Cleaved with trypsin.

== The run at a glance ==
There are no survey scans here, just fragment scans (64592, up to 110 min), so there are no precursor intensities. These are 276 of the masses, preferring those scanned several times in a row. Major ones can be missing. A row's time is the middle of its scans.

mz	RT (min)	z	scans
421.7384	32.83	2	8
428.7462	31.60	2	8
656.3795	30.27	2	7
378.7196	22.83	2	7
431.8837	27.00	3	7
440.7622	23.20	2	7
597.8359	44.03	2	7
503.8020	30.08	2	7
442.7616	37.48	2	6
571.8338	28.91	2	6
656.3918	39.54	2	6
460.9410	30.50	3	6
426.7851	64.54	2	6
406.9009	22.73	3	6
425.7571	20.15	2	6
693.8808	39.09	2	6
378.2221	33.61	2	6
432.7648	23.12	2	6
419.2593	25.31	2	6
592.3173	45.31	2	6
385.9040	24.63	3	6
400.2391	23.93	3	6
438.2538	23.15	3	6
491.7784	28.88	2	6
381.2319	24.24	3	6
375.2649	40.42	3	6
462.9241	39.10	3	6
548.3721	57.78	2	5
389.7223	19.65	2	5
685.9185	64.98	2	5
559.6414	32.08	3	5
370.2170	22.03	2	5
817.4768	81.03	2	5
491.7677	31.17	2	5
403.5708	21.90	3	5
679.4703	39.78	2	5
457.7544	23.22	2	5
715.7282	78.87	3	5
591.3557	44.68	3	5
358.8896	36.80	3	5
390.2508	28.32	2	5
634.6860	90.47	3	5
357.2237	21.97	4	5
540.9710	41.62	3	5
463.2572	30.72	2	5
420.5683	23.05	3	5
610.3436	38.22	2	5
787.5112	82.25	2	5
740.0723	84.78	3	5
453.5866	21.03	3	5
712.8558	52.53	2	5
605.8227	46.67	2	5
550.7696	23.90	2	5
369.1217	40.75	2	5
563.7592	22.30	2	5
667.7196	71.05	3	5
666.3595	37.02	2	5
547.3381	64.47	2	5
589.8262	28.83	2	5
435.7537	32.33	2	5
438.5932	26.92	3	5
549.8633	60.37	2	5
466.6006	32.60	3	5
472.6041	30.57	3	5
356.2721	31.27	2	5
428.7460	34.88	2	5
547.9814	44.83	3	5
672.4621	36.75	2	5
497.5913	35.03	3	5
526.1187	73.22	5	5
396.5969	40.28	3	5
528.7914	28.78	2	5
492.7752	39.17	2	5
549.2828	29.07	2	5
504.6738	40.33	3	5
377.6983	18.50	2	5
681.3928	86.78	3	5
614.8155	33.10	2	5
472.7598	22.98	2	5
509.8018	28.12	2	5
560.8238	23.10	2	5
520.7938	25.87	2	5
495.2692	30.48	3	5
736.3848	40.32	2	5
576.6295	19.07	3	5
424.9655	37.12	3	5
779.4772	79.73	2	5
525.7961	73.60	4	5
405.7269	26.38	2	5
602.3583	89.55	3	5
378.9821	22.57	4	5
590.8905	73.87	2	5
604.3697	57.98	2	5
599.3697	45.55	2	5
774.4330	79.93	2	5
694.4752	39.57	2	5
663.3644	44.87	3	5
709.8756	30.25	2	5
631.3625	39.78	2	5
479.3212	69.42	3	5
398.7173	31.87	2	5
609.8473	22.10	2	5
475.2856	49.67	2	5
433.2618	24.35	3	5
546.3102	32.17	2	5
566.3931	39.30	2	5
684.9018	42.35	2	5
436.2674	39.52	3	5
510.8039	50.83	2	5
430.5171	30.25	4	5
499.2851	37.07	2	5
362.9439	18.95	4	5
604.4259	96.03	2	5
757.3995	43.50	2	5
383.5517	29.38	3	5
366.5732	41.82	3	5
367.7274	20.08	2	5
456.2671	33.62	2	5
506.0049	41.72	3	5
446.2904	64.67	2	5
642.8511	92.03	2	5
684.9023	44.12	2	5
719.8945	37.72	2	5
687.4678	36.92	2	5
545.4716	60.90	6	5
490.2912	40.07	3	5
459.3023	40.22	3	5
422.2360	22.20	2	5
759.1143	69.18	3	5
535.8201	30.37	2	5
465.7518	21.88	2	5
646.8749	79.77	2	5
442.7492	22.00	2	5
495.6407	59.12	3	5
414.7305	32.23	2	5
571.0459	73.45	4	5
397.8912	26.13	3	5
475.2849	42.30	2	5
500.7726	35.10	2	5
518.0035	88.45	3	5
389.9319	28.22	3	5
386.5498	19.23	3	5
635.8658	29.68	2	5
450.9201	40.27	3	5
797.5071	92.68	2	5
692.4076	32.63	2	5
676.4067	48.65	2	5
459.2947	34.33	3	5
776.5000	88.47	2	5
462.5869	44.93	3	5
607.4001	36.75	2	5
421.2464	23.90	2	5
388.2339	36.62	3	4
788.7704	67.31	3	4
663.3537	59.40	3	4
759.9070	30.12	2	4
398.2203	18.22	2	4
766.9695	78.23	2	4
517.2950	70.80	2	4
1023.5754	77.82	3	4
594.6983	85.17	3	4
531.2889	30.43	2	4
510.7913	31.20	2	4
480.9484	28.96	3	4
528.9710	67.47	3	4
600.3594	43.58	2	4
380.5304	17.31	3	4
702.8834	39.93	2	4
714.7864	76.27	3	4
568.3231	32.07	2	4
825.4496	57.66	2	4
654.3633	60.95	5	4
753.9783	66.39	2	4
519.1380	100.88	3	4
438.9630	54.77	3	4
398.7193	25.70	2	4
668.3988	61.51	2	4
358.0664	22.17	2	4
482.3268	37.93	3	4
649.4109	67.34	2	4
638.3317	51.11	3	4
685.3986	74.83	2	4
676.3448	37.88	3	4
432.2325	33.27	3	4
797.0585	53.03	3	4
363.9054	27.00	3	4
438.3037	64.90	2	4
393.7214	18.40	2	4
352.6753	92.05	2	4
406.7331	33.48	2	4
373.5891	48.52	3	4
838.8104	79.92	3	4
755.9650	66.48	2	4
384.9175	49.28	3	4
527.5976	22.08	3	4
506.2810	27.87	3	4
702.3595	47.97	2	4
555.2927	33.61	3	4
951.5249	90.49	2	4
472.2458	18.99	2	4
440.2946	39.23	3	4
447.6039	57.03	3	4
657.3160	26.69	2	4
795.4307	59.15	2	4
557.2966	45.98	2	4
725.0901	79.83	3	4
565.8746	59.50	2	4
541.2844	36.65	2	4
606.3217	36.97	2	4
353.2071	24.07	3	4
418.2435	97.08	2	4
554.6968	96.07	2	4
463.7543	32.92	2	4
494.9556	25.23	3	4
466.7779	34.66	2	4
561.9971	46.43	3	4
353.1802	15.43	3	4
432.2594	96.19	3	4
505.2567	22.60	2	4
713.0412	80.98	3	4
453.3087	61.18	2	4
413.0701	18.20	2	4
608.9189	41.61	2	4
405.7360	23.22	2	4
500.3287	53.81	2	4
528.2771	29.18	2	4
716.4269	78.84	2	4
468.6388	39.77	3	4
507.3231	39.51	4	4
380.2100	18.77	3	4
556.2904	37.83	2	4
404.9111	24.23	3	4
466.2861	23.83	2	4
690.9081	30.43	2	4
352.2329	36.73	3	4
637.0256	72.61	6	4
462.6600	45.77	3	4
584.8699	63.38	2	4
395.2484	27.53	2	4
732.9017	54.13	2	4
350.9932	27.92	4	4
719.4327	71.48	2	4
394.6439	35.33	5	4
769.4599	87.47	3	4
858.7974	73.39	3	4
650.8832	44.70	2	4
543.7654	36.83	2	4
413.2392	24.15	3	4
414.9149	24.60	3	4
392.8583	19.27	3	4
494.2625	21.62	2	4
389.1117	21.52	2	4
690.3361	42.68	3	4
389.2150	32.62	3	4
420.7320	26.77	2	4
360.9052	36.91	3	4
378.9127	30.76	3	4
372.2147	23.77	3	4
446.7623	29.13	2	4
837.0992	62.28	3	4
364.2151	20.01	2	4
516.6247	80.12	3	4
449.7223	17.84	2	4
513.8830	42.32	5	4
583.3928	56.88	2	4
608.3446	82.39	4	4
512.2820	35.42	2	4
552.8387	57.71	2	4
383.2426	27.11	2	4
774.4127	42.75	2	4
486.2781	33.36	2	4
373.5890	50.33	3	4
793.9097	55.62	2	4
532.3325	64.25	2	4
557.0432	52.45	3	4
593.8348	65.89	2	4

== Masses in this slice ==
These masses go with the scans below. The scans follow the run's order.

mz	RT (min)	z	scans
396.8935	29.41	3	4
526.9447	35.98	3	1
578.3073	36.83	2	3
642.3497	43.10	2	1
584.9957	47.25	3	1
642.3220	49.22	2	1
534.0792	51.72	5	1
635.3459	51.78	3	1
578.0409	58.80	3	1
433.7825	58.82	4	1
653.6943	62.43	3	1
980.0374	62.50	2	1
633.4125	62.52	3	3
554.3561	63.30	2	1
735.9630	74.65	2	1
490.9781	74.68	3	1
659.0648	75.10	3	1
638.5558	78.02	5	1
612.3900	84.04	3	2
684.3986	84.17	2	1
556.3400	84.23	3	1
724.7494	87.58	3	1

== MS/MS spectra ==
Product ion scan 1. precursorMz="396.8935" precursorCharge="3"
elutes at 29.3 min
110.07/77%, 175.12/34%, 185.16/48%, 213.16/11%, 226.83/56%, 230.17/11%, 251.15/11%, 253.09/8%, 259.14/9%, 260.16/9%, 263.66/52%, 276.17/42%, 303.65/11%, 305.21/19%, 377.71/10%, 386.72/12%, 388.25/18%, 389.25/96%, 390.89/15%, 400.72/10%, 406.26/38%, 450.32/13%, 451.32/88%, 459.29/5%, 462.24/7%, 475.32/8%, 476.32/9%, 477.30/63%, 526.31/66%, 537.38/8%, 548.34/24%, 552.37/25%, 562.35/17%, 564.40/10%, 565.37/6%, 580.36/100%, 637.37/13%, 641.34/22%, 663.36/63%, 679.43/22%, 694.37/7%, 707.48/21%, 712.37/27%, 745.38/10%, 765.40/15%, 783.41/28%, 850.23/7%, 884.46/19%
Explained peaks: 175.12 is y(1); 276.17 is y(2); 389.25 is y(3); 526.31 is y(4); 263.66 is y(4)^2; 641.34 is y(5); 712.37 is y(6); 783.41 is y(7); 406.26 is b(1); 477.30 is b(2); 548.34 is b(3); 663.36 is b(4); 400.72 is b(5)^2; 259.14 is y(2)-NH3; 694.37 is y(6)-H2O; 765.40 is y(7)-H2O; 459.29 is b(2)-H2O; 390.89 is prec-H2O^3; 251.15 is internal HL; 253.09 is internal DH; 110.07 is immonium H; 305.21 is intact tag
Sequence: [TMTpro]-TAADHLTR
P(correct): 99%

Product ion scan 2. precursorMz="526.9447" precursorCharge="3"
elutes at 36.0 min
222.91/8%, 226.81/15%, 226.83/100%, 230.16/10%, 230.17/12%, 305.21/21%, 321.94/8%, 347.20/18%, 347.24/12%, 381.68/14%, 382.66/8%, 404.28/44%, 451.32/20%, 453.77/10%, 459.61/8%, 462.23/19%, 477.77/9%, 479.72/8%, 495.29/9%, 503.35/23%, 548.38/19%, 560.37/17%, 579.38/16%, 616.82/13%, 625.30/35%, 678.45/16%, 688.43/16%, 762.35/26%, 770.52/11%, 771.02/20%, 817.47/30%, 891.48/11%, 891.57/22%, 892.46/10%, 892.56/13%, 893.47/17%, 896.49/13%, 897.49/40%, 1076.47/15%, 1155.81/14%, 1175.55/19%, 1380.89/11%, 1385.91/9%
Explained peaks: 347.20 is y(3); 462.23 is y(4); 625.30 is y(5); 762.35 is y(6); 381.68 is y(6)^2; 1076.47 is y(9); 1175.55 is y(10); 404.28 is b(1); 503.35 is b(2); 560.37 is b(3); 688.43 is b(4); 817.47 is b(5); 477.77 is b(6)^2; 616.82 is b(8)^2; 305.21 is intact tag
Sequence: [TMTpro]-VVGQEHYDTAR
P(correct): 99%

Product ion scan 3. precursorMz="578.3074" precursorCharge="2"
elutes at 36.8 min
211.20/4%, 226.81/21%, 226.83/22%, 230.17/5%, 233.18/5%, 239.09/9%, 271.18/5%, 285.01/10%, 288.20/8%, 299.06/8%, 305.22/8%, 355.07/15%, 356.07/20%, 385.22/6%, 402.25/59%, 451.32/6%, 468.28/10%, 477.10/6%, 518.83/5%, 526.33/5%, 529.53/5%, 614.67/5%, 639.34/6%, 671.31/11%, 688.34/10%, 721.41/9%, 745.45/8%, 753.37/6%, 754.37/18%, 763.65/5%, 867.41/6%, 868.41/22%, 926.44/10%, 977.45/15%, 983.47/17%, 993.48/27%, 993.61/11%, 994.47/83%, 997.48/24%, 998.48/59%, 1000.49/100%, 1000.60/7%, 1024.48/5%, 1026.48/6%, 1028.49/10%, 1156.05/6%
Explained peaks: 288.20 is y(2); 402.25 is y(3); 688.34 is y(6); 468.28 is b(1); 639.34 is b(3); 754.37 is b(4); 868.41 is b(5); 271.18 is y(2)-NH3; 385.22 is y(3)-NH3; 671.31 is y(6)-NH3; 305.22 is intact tag
Sequence: [TMTpro]-YNGDNLR
P(correct): 95%

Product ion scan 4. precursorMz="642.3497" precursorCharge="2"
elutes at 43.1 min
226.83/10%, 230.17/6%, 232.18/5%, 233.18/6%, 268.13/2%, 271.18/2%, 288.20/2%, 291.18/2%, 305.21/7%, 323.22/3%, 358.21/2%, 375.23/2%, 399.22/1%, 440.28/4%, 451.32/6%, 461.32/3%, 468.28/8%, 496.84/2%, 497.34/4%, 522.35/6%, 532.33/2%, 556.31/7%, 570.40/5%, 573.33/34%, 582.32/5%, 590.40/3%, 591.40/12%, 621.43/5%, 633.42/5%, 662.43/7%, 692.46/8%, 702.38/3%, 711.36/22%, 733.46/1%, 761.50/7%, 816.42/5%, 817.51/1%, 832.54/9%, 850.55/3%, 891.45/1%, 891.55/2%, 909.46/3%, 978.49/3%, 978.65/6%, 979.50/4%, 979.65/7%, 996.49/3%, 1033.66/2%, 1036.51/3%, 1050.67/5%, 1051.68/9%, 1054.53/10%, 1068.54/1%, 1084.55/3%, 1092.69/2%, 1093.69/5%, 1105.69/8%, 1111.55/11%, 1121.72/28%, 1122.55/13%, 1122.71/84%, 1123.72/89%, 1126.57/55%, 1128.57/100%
Explained peaks: 288.20 is y(2); 375.23 is y(3); 573.33 is y(5); 702.38 is y(6); 816.42 is y(7); 468.28 is b(1); 582.32 is b(2); 711.36 is b(3); 909.46 is b(5); 996.49 is b(6); 271.18 is y(2)-NH3; 358.21 is y(3)-NH3; 556.31 is y(5)-NH3; 891.45 is b(5)-H2O; 978.49 is b(6)-H2O; 440.28 is a(1); 305.21 is intact tag
Sequence: [TMTpro]-YNEPTSLR
P(correct): 99%

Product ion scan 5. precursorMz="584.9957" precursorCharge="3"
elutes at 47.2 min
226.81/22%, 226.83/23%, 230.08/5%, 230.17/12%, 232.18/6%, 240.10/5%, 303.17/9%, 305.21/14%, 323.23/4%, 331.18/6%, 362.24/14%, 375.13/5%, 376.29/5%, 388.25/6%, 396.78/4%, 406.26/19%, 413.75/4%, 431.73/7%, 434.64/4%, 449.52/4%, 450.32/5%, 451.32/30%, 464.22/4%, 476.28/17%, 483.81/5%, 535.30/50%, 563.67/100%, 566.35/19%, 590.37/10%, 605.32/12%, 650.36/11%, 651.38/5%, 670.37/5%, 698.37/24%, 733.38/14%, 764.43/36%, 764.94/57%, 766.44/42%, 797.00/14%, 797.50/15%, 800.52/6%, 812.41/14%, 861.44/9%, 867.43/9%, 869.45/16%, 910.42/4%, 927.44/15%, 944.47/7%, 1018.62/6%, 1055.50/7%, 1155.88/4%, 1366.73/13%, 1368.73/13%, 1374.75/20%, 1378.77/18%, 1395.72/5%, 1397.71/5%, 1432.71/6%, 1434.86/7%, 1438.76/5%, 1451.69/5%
Explained peaks: 451.32 is y(1); 566.35 is y(2); 362.24 is b(1); 476.28 is b(2); 605.32 is b(3); 733.38 is b(4); 861.44 is b(5); 305.21 is intact tag
Sequence: [TMTpro]-GNEQQVNLDK[TMTpro]
P(correct): 90%

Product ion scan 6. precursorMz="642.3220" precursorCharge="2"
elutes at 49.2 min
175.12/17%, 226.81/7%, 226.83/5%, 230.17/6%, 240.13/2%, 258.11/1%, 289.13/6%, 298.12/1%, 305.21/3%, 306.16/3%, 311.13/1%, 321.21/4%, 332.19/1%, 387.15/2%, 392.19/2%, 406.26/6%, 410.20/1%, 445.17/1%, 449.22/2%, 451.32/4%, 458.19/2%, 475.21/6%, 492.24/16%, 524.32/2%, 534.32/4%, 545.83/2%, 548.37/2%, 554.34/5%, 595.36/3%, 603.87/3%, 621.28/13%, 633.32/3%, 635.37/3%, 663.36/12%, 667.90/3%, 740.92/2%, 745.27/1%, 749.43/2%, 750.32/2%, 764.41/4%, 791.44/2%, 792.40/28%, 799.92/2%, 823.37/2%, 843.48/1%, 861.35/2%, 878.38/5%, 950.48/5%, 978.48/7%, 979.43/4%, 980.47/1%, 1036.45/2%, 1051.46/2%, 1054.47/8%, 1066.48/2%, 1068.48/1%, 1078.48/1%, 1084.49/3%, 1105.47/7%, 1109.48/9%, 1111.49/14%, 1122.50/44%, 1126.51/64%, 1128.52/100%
Explained peaks: 175.12 is y(1); 306.16 is y(2); 492.24 is y(3); 621.28 is y(4); 750.32 is y(5); 878.38 is y(6); 406.26 is b(1); 534.32 is b(2); 663.36 is b(3); 792.40 is b(4); 978.48 is b(5); 289.13 is y(2)-NH3; 475.21 is y(3)-NH3; 861.35 is y(6)-NH3; 635.37 is a(3); 764.41 is a(4); 633.32 is prec-H2O^2; 387.15 is internal QEE; 445.17 is internal EEW; 305.21 is intact tag
Sequence: [TMTpro]-TQEEWMR
P(correct): 99%

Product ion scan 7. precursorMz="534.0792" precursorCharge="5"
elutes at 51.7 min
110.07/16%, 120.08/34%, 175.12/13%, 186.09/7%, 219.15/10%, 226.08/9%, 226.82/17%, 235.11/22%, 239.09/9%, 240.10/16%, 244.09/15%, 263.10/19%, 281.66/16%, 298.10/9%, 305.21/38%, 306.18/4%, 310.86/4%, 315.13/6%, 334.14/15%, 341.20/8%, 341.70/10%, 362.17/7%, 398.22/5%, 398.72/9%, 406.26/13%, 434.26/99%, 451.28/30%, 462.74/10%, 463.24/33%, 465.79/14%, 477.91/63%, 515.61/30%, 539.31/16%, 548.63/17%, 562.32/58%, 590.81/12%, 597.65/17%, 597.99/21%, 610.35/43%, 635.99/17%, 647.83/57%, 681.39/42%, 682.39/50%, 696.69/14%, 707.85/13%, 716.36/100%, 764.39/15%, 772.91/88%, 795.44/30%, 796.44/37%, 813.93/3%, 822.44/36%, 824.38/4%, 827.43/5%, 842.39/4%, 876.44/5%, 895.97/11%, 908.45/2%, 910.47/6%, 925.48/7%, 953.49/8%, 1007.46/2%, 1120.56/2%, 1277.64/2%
Explained peaks: 175.12 is y(1); 910.47 is y(7); 590.81 is y(9)^2; 647.83 is y(10)^2; 716.36 is y(11)^2; 477.91 is y(11)^3; 772.91 is y(12)^2; 515.61 is y(12)^3; 822.44 is y(13)^2; 548.63 is y(13)^3; 895.97 is y(14)^2; 597.65 is y(14)^3; 953.49 is y(15)^2; 635.99 is y(15)^3; 434.26 is b(1); 562.32 is b(2); 876.44 is b(5); 1277.64 is y(10)-NH3; 707.85 is y(11)-NH3^2; 764.39 is y(12)-NH3^2; 813.93 is y(13)-NH3^2; 406.26 is a(1); 235.11 is internal DF-CO; 263.10 is internal DF; 315.13 is internal QAD; 334.14 is internal ADF; 362.17 is internal DFV; 110.07 is immonium H; 120.08 is immonium F; 305.21 is intact tag; 597.99 is y(14)^3+i
Sequence: [TMTpro]-EQQADFVLHNNRDEQHLLR
P(correct): 99%

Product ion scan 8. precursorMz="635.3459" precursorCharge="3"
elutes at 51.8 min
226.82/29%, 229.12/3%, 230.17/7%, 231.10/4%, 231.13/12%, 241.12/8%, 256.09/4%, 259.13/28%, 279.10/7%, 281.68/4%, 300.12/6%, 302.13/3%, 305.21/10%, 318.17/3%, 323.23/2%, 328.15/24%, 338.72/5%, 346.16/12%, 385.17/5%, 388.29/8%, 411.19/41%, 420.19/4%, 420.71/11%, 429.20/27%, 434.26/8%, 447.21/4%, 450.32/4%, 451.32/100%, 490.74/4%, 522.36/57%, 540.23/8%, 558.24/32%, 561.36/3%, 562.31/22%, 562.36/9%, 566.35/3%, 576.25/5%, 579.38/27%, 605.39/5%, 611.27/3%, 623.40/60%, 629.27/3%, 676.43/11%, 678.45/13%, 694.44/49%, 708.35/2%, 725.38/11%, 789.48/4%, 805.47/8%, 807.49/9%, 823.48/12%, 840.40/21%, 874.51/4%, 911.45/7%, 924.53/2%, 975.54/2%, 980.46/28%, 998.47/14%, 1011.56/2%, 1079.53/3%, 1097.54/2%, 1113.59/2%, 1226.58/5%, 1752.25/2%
Explained peaks: 451.32 is y(1); 579.38 is y(2); 678.45 is y(3); 807.49 is y(4); 434.26 is b(1); 725.38 is b(3); 840.40 is b(4); 911.45 is b(5); 998.47 is b(6); 1097.54 is b(7); 1226.58 is b(8); 561.36 is y(2)-H2O; 562.36 is y(2)-NH3; 281.68 is y(2)-NH3^2; 789.48 is y(4)-H2O; 708.35 is b(3)-NH3; 980.46 is b(6)-H2O; 1079.53 is b(7)-H2O; 305.21 is intact tag
Sequence: [TMTpro]-EQYDASVEVQK[TMTpro]
P(correct): 99%

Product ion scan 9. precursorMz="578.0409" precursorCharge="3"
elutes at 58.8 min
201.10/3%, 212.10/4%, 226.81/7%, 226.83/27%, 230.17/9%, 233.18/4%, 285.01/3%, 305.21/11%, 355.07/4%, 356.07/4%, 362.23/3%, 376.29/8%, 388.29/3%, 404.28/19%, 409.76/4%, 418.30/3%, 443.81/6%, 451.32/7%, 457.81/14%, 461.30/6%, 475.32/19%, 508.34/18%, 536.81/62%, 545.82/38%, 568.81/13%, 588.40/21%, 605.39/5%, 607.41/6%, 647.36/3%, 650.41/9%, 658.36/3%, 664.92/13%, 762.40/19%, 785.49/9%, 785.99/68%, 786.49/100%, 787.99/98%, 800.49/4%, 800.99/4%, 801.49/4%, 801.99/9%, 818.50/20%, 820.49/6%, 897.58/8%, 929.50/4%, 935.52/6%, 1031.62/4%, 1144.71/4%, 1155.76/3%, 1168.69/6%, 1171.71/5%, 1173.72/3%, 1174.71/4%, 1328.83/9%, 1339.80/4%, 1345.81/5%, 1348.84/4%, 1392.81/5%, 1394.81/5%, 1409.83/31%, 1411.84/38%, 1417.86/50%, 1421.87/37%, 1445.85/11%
Explained peaks: 451.32 is y(1); 508.34 is y(2); 607.41 is y(3); 818.50 is y(5); 409.76 is y(5)^2; 1031.62 is y(7); 1144.71 is y(8); 1328.83 is y(10); 664.92 is y(10)^2; 404.28 is b(1); 475.32 is b(2); 588.40 is b(3); 457.81 is b(6)^2; 897.58 is b(6)-NH3; 376.29 is a(1); 305.21 is intact tag
Sequence: [TMTpro]-VAIIGRPNVGK[TMTpro]
P(correct): 99%

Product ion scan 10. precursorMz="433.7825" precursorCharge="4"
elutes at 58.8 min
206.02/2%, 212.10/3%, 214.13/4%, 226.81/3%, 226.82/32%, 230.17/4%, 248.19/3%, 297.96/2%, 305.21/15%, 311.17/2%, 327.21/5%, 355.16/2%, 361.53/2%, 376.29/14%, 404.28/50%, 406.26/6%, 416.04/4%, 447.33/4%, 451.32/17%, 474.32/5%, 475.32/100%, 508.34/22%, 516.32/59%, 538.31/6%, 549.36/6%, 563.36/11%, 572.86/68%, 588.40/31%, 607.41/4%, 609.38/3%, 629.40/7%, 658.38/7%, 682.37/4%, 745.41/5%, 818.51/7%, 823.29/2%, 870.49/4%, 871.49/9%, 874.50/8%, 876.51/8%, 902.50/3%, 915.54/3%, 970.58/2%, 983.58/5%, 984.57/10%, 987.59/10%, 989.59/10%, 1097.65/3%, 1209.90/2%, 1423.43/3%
The same neutral mass as scan 9, at another charge and at about the same time. Shared peaks include scan 9's b(1), b(2), b(3), y(1), y(2), y(3) and y(5).
Explained peaks: 451.32 is y(1); 508.34 is y(2); 607.41 is y(3); 818.51 is y(5); 516.32 is y(7)^2; 572.86 is y(8)^2; 629.40 is y(9)^2; 404.28 is b(1); 475.32 is b(2); 588.40 is b(3); 563.36 is b(8)^2; 376.29 is a(1); 447.33 is a(2); 212.10 is internal PN; 214.13 is internal GR; 311.17 is internal PNV; 327.21 is internal IGR; 305.21 is intact tag
Sequence: [TMTpro]-VAIIGRPNVGK[TMTpro]
P(correct): 99%

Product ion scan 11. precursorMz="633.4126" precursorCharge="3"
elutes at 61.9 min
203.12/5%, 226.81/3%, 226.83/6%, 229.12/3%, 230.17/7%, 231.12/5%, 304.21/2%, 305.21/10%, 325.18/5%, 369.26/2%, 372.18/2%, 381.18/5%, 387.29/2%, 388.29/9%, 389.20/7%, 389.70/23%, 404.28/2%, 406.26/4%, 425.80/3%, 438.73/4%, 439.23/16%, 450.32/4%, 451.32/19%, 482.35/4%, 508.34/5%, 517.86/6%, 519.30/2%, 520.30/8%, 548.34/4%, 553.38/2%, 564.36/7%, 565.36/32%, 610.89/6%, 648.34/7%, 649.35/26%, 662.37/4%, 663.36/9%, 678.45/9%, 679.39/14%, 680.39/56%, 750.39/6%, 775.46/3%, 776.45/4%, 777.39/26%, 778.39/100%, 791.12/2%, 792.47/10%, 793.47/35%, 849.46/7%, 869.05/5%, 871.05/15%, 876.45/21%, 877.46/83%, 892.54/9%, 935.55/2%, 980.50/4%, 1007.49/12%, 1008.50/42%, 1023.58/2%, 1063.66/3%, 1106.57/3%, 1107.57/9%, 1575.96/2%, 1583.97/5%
Explained peaks: 451.32 is y(1); 508.34 is y(2); 678.45 is y(4); 793.47 is y(5); 935.55 is y(7); 369.26 is b(1)^2; 425.80 is b(2)^2; 482.35 is b(3)^2; 517.86 is b(4)^2; 553.38 is b(5)^2; 610.89 is b(6)^2; 776.45 is y(5)-NH3; 305.21 is intact tag
Sequence: [TMTpro]-K[TMTpro]ILAAN[Deamidated]GIGK[TMTpro]
P(correct): 80%
Not ruled out: [TMTpro]-K[TMTpro]ILAAN[Deamidated]IGGK[TMTpro] 10%

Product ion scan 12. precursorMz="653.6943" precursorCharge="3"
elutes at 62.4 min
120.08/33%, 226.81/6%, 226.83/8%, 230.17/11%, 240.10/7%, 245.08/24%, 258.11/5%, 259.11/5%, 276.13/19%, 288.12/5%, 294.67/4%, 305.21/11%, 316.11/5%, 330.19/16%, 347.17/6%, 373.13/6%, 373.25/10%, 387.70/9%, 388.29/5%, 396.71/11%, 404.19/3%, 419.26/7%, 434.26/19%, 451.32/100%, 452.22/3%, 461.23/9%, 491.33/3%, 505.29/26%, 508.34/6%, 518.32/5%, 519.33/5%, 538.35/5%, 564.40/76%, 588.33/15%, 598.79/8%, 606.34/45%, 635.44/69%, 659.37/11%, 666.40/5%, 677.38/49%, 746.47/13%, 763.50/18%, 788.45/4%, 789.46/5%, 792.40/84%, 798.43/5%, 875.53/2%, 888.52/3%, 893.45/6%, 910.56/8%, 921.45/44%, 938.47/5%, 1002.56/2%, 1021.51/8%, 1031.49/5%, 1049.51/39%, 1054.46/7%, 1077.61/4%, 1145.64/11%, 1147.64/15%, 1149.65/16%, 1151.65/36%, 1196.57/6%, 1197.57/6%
Explained peaks: 451.32 is y(1); 564.40 is y(2); 635.44 is y(3); 763.50 is y(4); 910.56 is y(5); 434.26 is b(1); 505.29 is b(2); 606.34 is b(3); 677.38 is b(4); 792.40 is b(5); 921.45 is b(6); 1049.51 is b(7); 1196.57 is b(8); 746.47 is y(4)-NH3; 588.33 is b(3)-H2O; 659.37 is b(4)-H2O; 1031.49 is b(7)-H2O; 893.45 is a(6); 1021.51 is a(7); 240.10 is internal EQ-H2O; 245.08 is internal DE; 258.11 is internal EQ; 276.13 is internal QF; 288.12 is internal TAD; 316.11 is internal ADE; 347.17 is internal FQA; 373.13 is internal DEQ; 404.19 is internal QFQ; 120.08 is immonium F; 305.21 is intact tag; 1197.57 is b(8)+i
Sequence: [TMTpro]-EATADEQFQALK[TMTpro]
P(correct): 99%

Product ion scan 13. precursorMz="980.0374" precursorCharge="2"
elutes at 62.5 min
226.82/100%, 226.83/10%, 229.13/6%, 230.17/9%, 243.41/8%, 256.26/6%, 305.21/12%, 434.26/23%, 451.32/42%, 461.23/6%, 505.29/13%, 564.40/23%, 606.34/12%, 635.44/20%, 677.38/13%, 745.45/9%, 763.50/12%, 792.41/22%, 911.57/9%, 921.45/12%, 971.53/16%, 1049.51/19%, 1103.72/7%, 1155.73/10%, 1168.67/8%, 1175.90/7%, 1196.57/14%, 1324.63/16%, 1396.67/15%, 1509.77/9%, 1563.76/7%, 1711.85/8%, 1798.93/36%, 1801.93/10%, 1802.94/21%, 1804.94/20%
The same neutral mass as scan 12, at another charge and at about the same time. Recurring here: scan 12's b(5), b(6), b(7), b(8), y(1), y(2), y(3) and y(4).
Explained peaks: 451.32 is y(1); 564.40 is y(2); 635.44 is y(3); 763.50 is y(4); 434.26 is b(1); 505.29 is b(2); 606.34 is b(3); 677.38 is b(4); 792.41 is b(5); 921.45 is b(6); 1049.51 is b(7); 1196.57 is b(8); 1324.63 is b(9); 971.53 is prec-NH3^2; 305.21 is intact tag
Sequence: [TMTpro]-EATADEQFQALK[TMTpro]
P(correct): 99%

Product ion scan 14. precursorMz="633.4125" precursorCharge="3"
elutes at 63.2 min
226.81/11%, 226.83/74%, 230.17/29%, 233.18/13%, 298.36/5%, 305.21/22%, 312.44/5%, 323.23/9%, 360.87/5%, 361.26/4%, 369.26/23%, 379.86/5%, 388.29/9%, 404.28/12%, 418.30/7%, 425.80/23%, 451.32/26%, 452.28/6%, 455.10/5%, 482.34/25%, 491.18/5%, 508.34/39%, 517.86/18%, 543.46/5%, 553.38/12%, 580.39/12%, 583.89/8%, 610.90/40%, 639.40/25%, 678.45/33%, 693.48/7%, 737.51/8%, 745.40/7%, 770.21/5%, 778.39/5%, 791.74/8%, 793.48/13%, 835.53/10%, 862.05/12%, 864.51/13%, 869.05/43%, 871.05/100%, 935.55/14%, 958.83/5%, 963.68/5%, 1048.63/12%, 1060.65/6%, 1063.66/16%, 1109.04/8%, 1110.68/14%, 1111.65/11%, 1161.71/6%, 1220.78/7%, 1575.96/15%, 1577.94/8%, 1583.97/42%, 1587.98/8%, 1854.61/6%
Explained peaks: 451.32 is y(1); 508.34 is y(2); 678.45 is y(4); 793.48 is y(5); 864.51 is y(6); 935.55 is y(7); 1048.63 is y(8); 1161.71 is y(9); 737.51 is b(1); 369.26 is b(1)^2; 425.80 is b(2)^2; 963.68 is b(3); 482.34 is b(3)^2; 517.86 is b(4)^2; 553.38 is b(5)^2; 1220.78 is b(6); 610.90 is b(6)^2; 639.40 is b(7)^2; 305.21 is intact tag
Sequence: [TMTpro]-K[TMTpro]ILAAN[Deamidated]GIGK[TMTpro]
P(correct): 99%

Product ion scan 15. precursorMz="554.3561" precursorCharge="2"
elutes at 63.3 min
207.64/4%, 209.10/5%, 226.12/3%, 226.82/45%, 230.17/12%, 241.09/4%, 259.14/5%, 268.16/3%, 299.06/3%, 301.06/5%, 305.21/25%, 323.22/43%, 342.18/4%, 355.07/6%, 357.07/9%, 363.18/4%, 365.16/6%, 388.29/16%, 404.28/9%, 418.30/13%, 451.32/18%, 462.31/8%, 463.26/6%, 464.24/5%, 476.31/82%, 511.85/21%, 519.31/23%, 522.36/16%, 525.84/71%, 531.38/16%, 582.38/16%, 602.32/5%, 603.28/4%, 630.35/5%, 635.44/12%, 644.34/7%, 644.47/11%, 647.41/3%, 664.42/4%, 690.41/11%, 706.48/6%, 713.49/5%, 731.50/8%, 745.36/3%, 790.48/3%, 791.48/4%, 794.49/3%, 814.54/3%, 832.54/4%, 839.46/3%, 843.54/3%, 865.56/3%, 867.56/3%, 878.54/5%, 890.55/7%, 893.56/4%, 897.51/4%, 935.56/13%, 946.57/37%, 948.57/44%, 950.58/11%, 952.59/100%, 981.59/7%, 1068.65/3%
Explained peaks: 464.24 is y(4); 690.41 is y(6); 418.30 is b(1); 531.38 is b(2); 644.47 is b(3); 731.50 is b(4); 832.54 is b(5); 259.14 is y(2)-NH3; 713.49 is b(4)-H2O; 814.54 is b(5)-H2O; 305.21 is intact tag
Sequence: [TMTpro]-LLLSTTR
P(correct): 90%

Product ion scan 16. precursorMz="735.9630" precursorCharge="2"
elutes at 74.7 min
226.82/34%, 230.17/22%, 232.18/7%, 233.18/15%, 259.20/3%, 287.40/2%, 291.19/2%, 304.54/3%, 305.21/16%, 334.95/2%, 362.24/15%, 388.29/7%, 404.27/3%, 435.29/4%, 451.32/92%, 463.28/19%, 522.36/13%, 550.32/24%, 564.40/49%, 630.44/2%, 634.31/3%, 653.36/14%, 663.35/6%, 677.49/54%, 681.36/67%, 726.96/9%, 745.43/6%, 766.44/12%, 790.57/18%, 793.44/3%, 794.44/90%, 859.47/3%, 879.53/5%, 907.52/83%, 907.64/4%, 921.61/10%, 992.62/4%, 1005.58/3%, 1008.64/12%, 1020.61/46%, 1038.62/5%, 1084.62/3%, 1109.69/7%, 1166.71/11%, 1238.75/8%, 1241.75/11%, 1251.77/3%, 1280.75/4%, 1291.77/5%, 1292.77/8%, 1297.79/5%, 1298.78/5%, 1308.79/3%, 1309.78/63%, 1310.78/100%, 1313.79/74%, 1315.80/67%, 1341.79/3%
Explained peaks: 451.32 is y(1); 564.40 is y(2); 677.49 is y(3); 790.57 is y(4); 921.61 is y(5); 1008.64 is y(6); 1109.69 is y(7); 362.24 is b(1); 463.28 is b(2); 550.32 is b(3); 681.36 is b(4); 794.44 is b(5); 907.52 is b(6); 1020.61 is b(7); 663.35 is b(4)-H2O; 435.29 is a(2); 653.36 is a(4); 766.44 is a(5); 879.53 is a(6); 992.62 is a(7); 726.96 is prec-H2O^2; 305.21 is intact tag
Sequence: [TMTpro]-GTSMILLK[TMTpro]
P(correct): 99%

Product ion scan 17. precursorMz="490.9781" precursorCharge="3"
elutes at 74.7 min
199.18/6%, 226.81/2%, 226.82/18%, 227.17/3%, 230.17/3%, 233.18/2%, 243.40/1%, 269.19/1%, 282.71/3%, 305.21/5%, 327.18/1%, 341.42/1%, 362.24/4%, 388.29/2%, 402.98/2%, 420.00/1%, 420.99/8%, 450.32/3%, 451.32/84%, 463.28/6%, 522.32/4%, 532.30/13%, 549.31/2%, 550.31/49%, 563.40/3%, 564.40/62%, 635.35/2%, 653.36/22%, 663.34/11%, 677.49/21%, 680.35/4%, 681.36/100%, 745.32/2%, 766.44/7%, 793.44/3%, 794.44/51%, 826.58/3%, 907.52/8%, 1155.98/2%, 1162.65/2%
The same neutral mass as scan 16, at another charge and at about the same time. Shared peaks include that scan's b(2), b(3), b(4), b(5), b(6), y(1), y(2) and y(3).
Explained peaks: 451.32 is y(1); 564.40 is y(2); 282.71 is y(2)^2; 677.49 is y(3); 362.24 is b(1); 463.28 is b(2); 550.31 is b(3); 681.36 is b(4); 794.44 is b(5); 907.52 is b(6); 532.30 is b(3)-H2O; 663.34 is b(4)-H2O; 522.32 is a(3); 653.36 is a(4); 766.44 is a(5); 199.18 is internal IL-CO; 227.17 is internal IL; 305.21 is intact tag
Sequence: [TMTpro]-GTSMILLK[TMTpro]
P(correct): 99%

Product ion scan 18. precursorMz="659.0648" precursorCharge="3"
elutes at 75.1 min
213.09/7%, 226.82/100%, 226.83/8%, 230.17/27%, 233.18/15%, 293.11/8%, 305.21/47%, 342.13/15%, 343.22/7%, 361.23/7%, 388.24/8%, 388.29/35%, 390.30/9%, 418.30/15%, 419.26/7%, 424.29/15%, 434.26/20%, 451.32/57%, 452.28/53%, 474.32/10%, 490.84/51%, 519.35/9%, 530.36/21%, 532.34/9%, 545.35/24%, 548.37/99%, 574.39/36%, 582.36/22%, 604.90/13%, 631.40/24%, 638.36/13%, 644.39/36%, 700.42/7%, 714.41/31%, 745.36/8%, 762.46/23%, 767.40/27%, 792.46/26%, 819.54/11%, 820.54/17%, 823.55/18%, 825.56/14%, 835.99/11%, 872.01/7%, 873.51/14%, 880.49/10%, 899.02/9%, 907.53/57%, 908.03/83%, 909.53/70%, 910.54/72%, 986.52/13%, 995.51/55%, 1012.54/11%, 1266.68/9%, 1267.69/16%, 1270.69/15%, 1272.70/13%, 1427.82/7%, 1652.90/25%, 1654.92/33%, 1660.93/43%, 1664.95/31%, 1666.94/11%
Explained peaks: 451.32 is y(1); 548.37 is y(2); 490.84 is y(3)^2; 604.90 is y(5)^2; 762.46 is y(7)^2; 452.28 is b(1); 638.36 is b(2); 767.40 is b(3); 880.49 is b(4); 995.51 is b(5); 1427.82 is b(6); 714.41 is b(6)^2; 530.36 is y(2)-H2O; 424.29 is a(1); 305.21 is intact tag
Sequence: [TMTpro]-FWELDK[TMTpro]PK[TMTpro]
P(correct): 99%

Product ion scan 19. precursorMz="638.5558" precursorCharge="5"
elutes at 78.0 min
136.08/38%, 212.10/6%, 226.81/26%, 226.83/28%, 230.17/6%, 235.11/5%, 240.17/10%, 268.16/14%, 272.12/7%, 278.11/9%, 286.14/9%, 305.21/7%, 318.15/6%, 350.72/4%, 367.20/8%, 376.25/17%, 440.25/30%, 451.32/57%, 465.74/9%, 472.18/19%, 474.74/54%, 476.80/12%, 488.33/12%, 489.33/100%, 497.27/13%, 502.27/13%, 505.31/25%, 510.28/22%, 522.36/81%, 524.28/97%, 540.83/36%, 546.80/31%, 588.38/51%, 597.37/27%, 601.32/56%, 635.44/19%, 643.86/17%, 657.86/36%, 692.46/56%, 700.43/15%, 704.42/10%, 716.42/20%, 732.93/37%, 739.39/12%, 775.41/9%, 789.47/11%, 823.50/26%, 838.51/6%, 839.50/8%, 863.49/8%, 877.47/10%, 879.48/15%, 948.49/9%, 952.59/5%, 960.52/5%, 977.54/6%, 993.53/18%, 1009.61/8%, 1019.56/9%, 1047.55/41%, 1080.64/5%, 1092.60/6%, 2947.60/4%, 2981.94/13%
Explained peaks: no assignments
Sequence: unknown
Seems to contain ions of: [TMTpro]-AIPNYNVM[Oxidation]GLAK[TMTpro] (3+, m/z 639.04): 451.32 is y(1); 489.33 is b(2); 522.36 is y(2); 635.44 is y(3); 692.46 is y(4); 700.43 is b(4); 839.50 is y(5); 863.49 is b(5); 977.54 is b(6)

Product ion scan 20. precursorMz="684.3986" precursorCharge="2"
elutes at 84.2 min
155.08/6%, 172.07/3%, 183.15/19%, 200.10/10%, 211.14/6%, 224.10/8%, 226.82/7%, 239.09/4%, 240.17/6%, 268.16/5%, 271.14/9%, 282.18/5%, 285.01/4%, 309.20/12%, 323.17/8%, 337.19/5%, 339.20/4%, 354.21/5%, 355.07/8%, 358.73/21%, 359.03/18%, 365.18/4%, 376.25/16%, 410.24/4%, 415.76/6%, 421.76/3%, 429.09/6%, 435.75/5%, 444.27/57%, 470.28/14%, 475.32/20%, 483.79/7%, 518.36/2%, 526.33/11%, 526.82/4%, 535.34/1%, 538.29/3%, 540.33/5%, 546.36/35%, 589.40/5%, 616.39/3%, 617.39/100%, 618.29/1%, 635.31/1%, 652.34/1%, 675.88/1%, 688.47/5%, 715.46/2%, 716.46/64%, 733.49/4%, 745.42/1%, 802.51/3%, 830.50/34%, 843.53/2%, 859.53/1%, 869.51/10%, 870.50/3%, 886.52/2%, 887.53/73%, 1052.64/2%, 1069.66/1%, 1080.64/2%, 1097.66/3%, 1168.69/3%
Explained peaks: no assignments
Sequence: unknown

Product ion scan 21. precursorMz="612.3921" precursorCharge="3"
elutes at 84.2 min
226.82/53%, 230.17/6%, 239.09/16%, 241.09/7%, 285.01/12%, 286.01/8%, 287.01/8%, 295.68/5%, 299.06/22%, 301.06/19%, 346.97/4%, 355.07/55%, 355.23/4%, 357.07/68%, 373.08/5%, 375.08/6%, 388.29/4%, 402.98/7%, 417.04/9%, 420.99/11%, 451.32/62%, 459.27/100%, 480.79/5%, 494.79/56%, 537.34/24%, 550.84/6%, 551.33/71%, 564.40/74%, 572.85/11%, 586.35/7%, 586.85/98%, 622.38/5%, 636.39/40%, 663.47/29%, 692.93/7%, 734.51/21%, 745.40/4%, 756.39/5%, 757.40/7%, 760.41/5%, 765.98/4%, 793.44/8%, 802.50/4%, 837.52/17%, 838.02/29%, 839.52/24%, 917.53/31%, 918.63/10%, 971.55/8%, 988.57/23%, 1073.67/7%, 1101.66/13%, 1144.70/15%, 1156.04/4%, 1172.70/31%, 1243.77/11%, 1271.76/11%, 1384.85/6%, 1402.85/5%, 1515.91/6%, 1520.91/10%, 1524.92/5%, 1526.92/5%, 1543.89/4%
Explained peaks: 451.32 is y(1); 564.40 is y(2); 663.47 is y(3); 734.51 is y(4); 918.63 is y(6); 295.68 is b(2)^2; 802.50 is b(4); 917.53 is b(5); 459.27 is b(5)^2; 988.57 is b(6); 494.79 is b(6)^2; 1101.66 is b(7); 551.33 is b(7)^2; 1172.70 is b(8); 586.85 is b(8)^2; 1271.76 is b(9); 636.39 is b(9)^2; 1384.85 is b(10); 692.93 is b(10)^2; 971.55 is b(6)-NH3; 1073.67 is a(7); 1144.70 is a(8); 1243.77 is a(9); 355.23 is internal ALAV
Sequence: [TMTpro]-REVLDALAVLK[TMTpro]
P(correct): 99%

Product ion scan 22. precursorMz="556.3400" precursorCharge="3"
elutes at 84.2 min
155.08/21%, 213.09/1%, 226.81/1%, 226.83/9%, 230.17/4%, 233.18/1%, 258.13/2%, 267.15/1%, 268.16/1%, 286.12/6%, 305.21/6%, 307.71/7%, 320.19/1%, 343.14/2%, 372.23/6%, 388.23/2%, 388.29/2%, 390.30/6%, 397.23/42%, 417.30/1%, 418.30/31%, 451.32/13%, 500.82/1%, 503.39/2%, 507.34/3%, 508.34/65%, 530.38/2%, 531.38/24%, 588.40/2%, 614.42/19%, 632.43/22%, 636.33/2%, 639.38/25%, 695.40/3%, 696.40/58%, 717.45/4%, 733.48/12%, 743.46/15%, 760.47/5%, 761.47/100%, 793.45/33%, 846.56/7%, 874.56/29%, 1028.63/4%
Explained peaks: 451.32 is y(1); 508.34 is y(2); 639.38 is y(3); 320.19 is y(3)^2; 696.40 is y(4); 793.45 is y(5); 397.23 is y(5)^2; 418.30 is b(1); 531.38 is b(2); 632.43 is b(3); 761.47 is b(4); 874.56 is b(5); 1028.63 is b(7); 614.42 is b(3)-H2O; 743.46 is b(4)-H2O; 390.30 is a(1); 503.39 is a(2); 733.48 is a(4); 846.56 is a(5); 155.08 is internal PG; 268.16 is internal LPG; 286.12 is internal PGM; 343.14 is internal PGMG; 305.21 is intact tag
Sequence: [TMTpro]-LLTELPGMGK[TMTpro]
P(correct): 99%

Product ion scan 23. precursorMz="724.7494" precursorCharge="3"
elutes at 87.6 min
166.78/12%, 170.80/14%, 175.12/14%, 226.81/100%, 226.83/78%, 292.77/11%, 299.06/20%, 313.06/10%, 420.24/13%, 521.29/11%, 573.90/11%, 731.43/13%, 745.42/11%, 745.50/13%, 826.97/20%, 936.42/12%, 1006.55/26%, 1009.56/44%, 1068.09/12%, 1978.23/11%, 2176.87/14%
Explained peaks: no assignments
Sequence: none found

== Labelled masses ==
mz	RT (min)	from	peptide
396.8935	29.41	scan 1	[TMTpro]-TAADHLTR
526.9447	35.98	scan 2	[TMTpro]-VVGQEHYDTAR
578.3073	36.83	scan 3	[TMTpro]-YNGDNLR
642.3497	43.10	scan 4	[TMTpro]-YNEPTSLR
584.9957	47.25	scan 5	[TMTpro]-GNEQQVNLDK[TMTpro]
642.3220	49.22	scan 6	[TMTpro]-TQEEWMR
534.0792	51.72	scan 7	[TMTpro]-EQQADFVLHNNRDEQHLLR
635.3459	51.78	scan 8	[TMTpro]-EQYDASVEVQK[TMTpro]
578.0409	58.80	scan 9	[TMTpro]-VAIIGRPNVGK[TMTpro]
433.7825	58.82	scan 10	[TMTpro]-VAIIGRPNVGK[TMTpro]
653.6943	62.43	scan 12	[TMTpro]-EATADEQFQALK[TMTpro]
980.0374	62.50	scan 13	[TMTpro]-EATADEQFQALK[TMTpro]
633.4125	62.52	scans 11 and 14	[TMTpro]-K[TMTpro]ILAAN[Deamidated]GIGK[TMTpro]
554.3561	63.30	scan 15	[TMTpro]-LLLSTTR
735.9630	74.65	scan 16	[TMTpro]-GTSMILLK[TMTpro]
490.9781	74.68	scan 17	[TMTpro]-GTSMILLK[TMTpro]
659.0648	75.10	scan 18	[TMTpro]-FWELDK[TMTpro]PK[TMTpro]
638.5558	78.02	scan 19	no label
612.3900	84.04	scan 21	[TMTpro]-REVLDALAVLK[TMTpro]
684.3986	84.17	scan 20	no label
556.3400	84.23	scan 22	[TMTpro]-LLTELPGMGK[TMTpro]
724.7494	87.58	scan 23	no label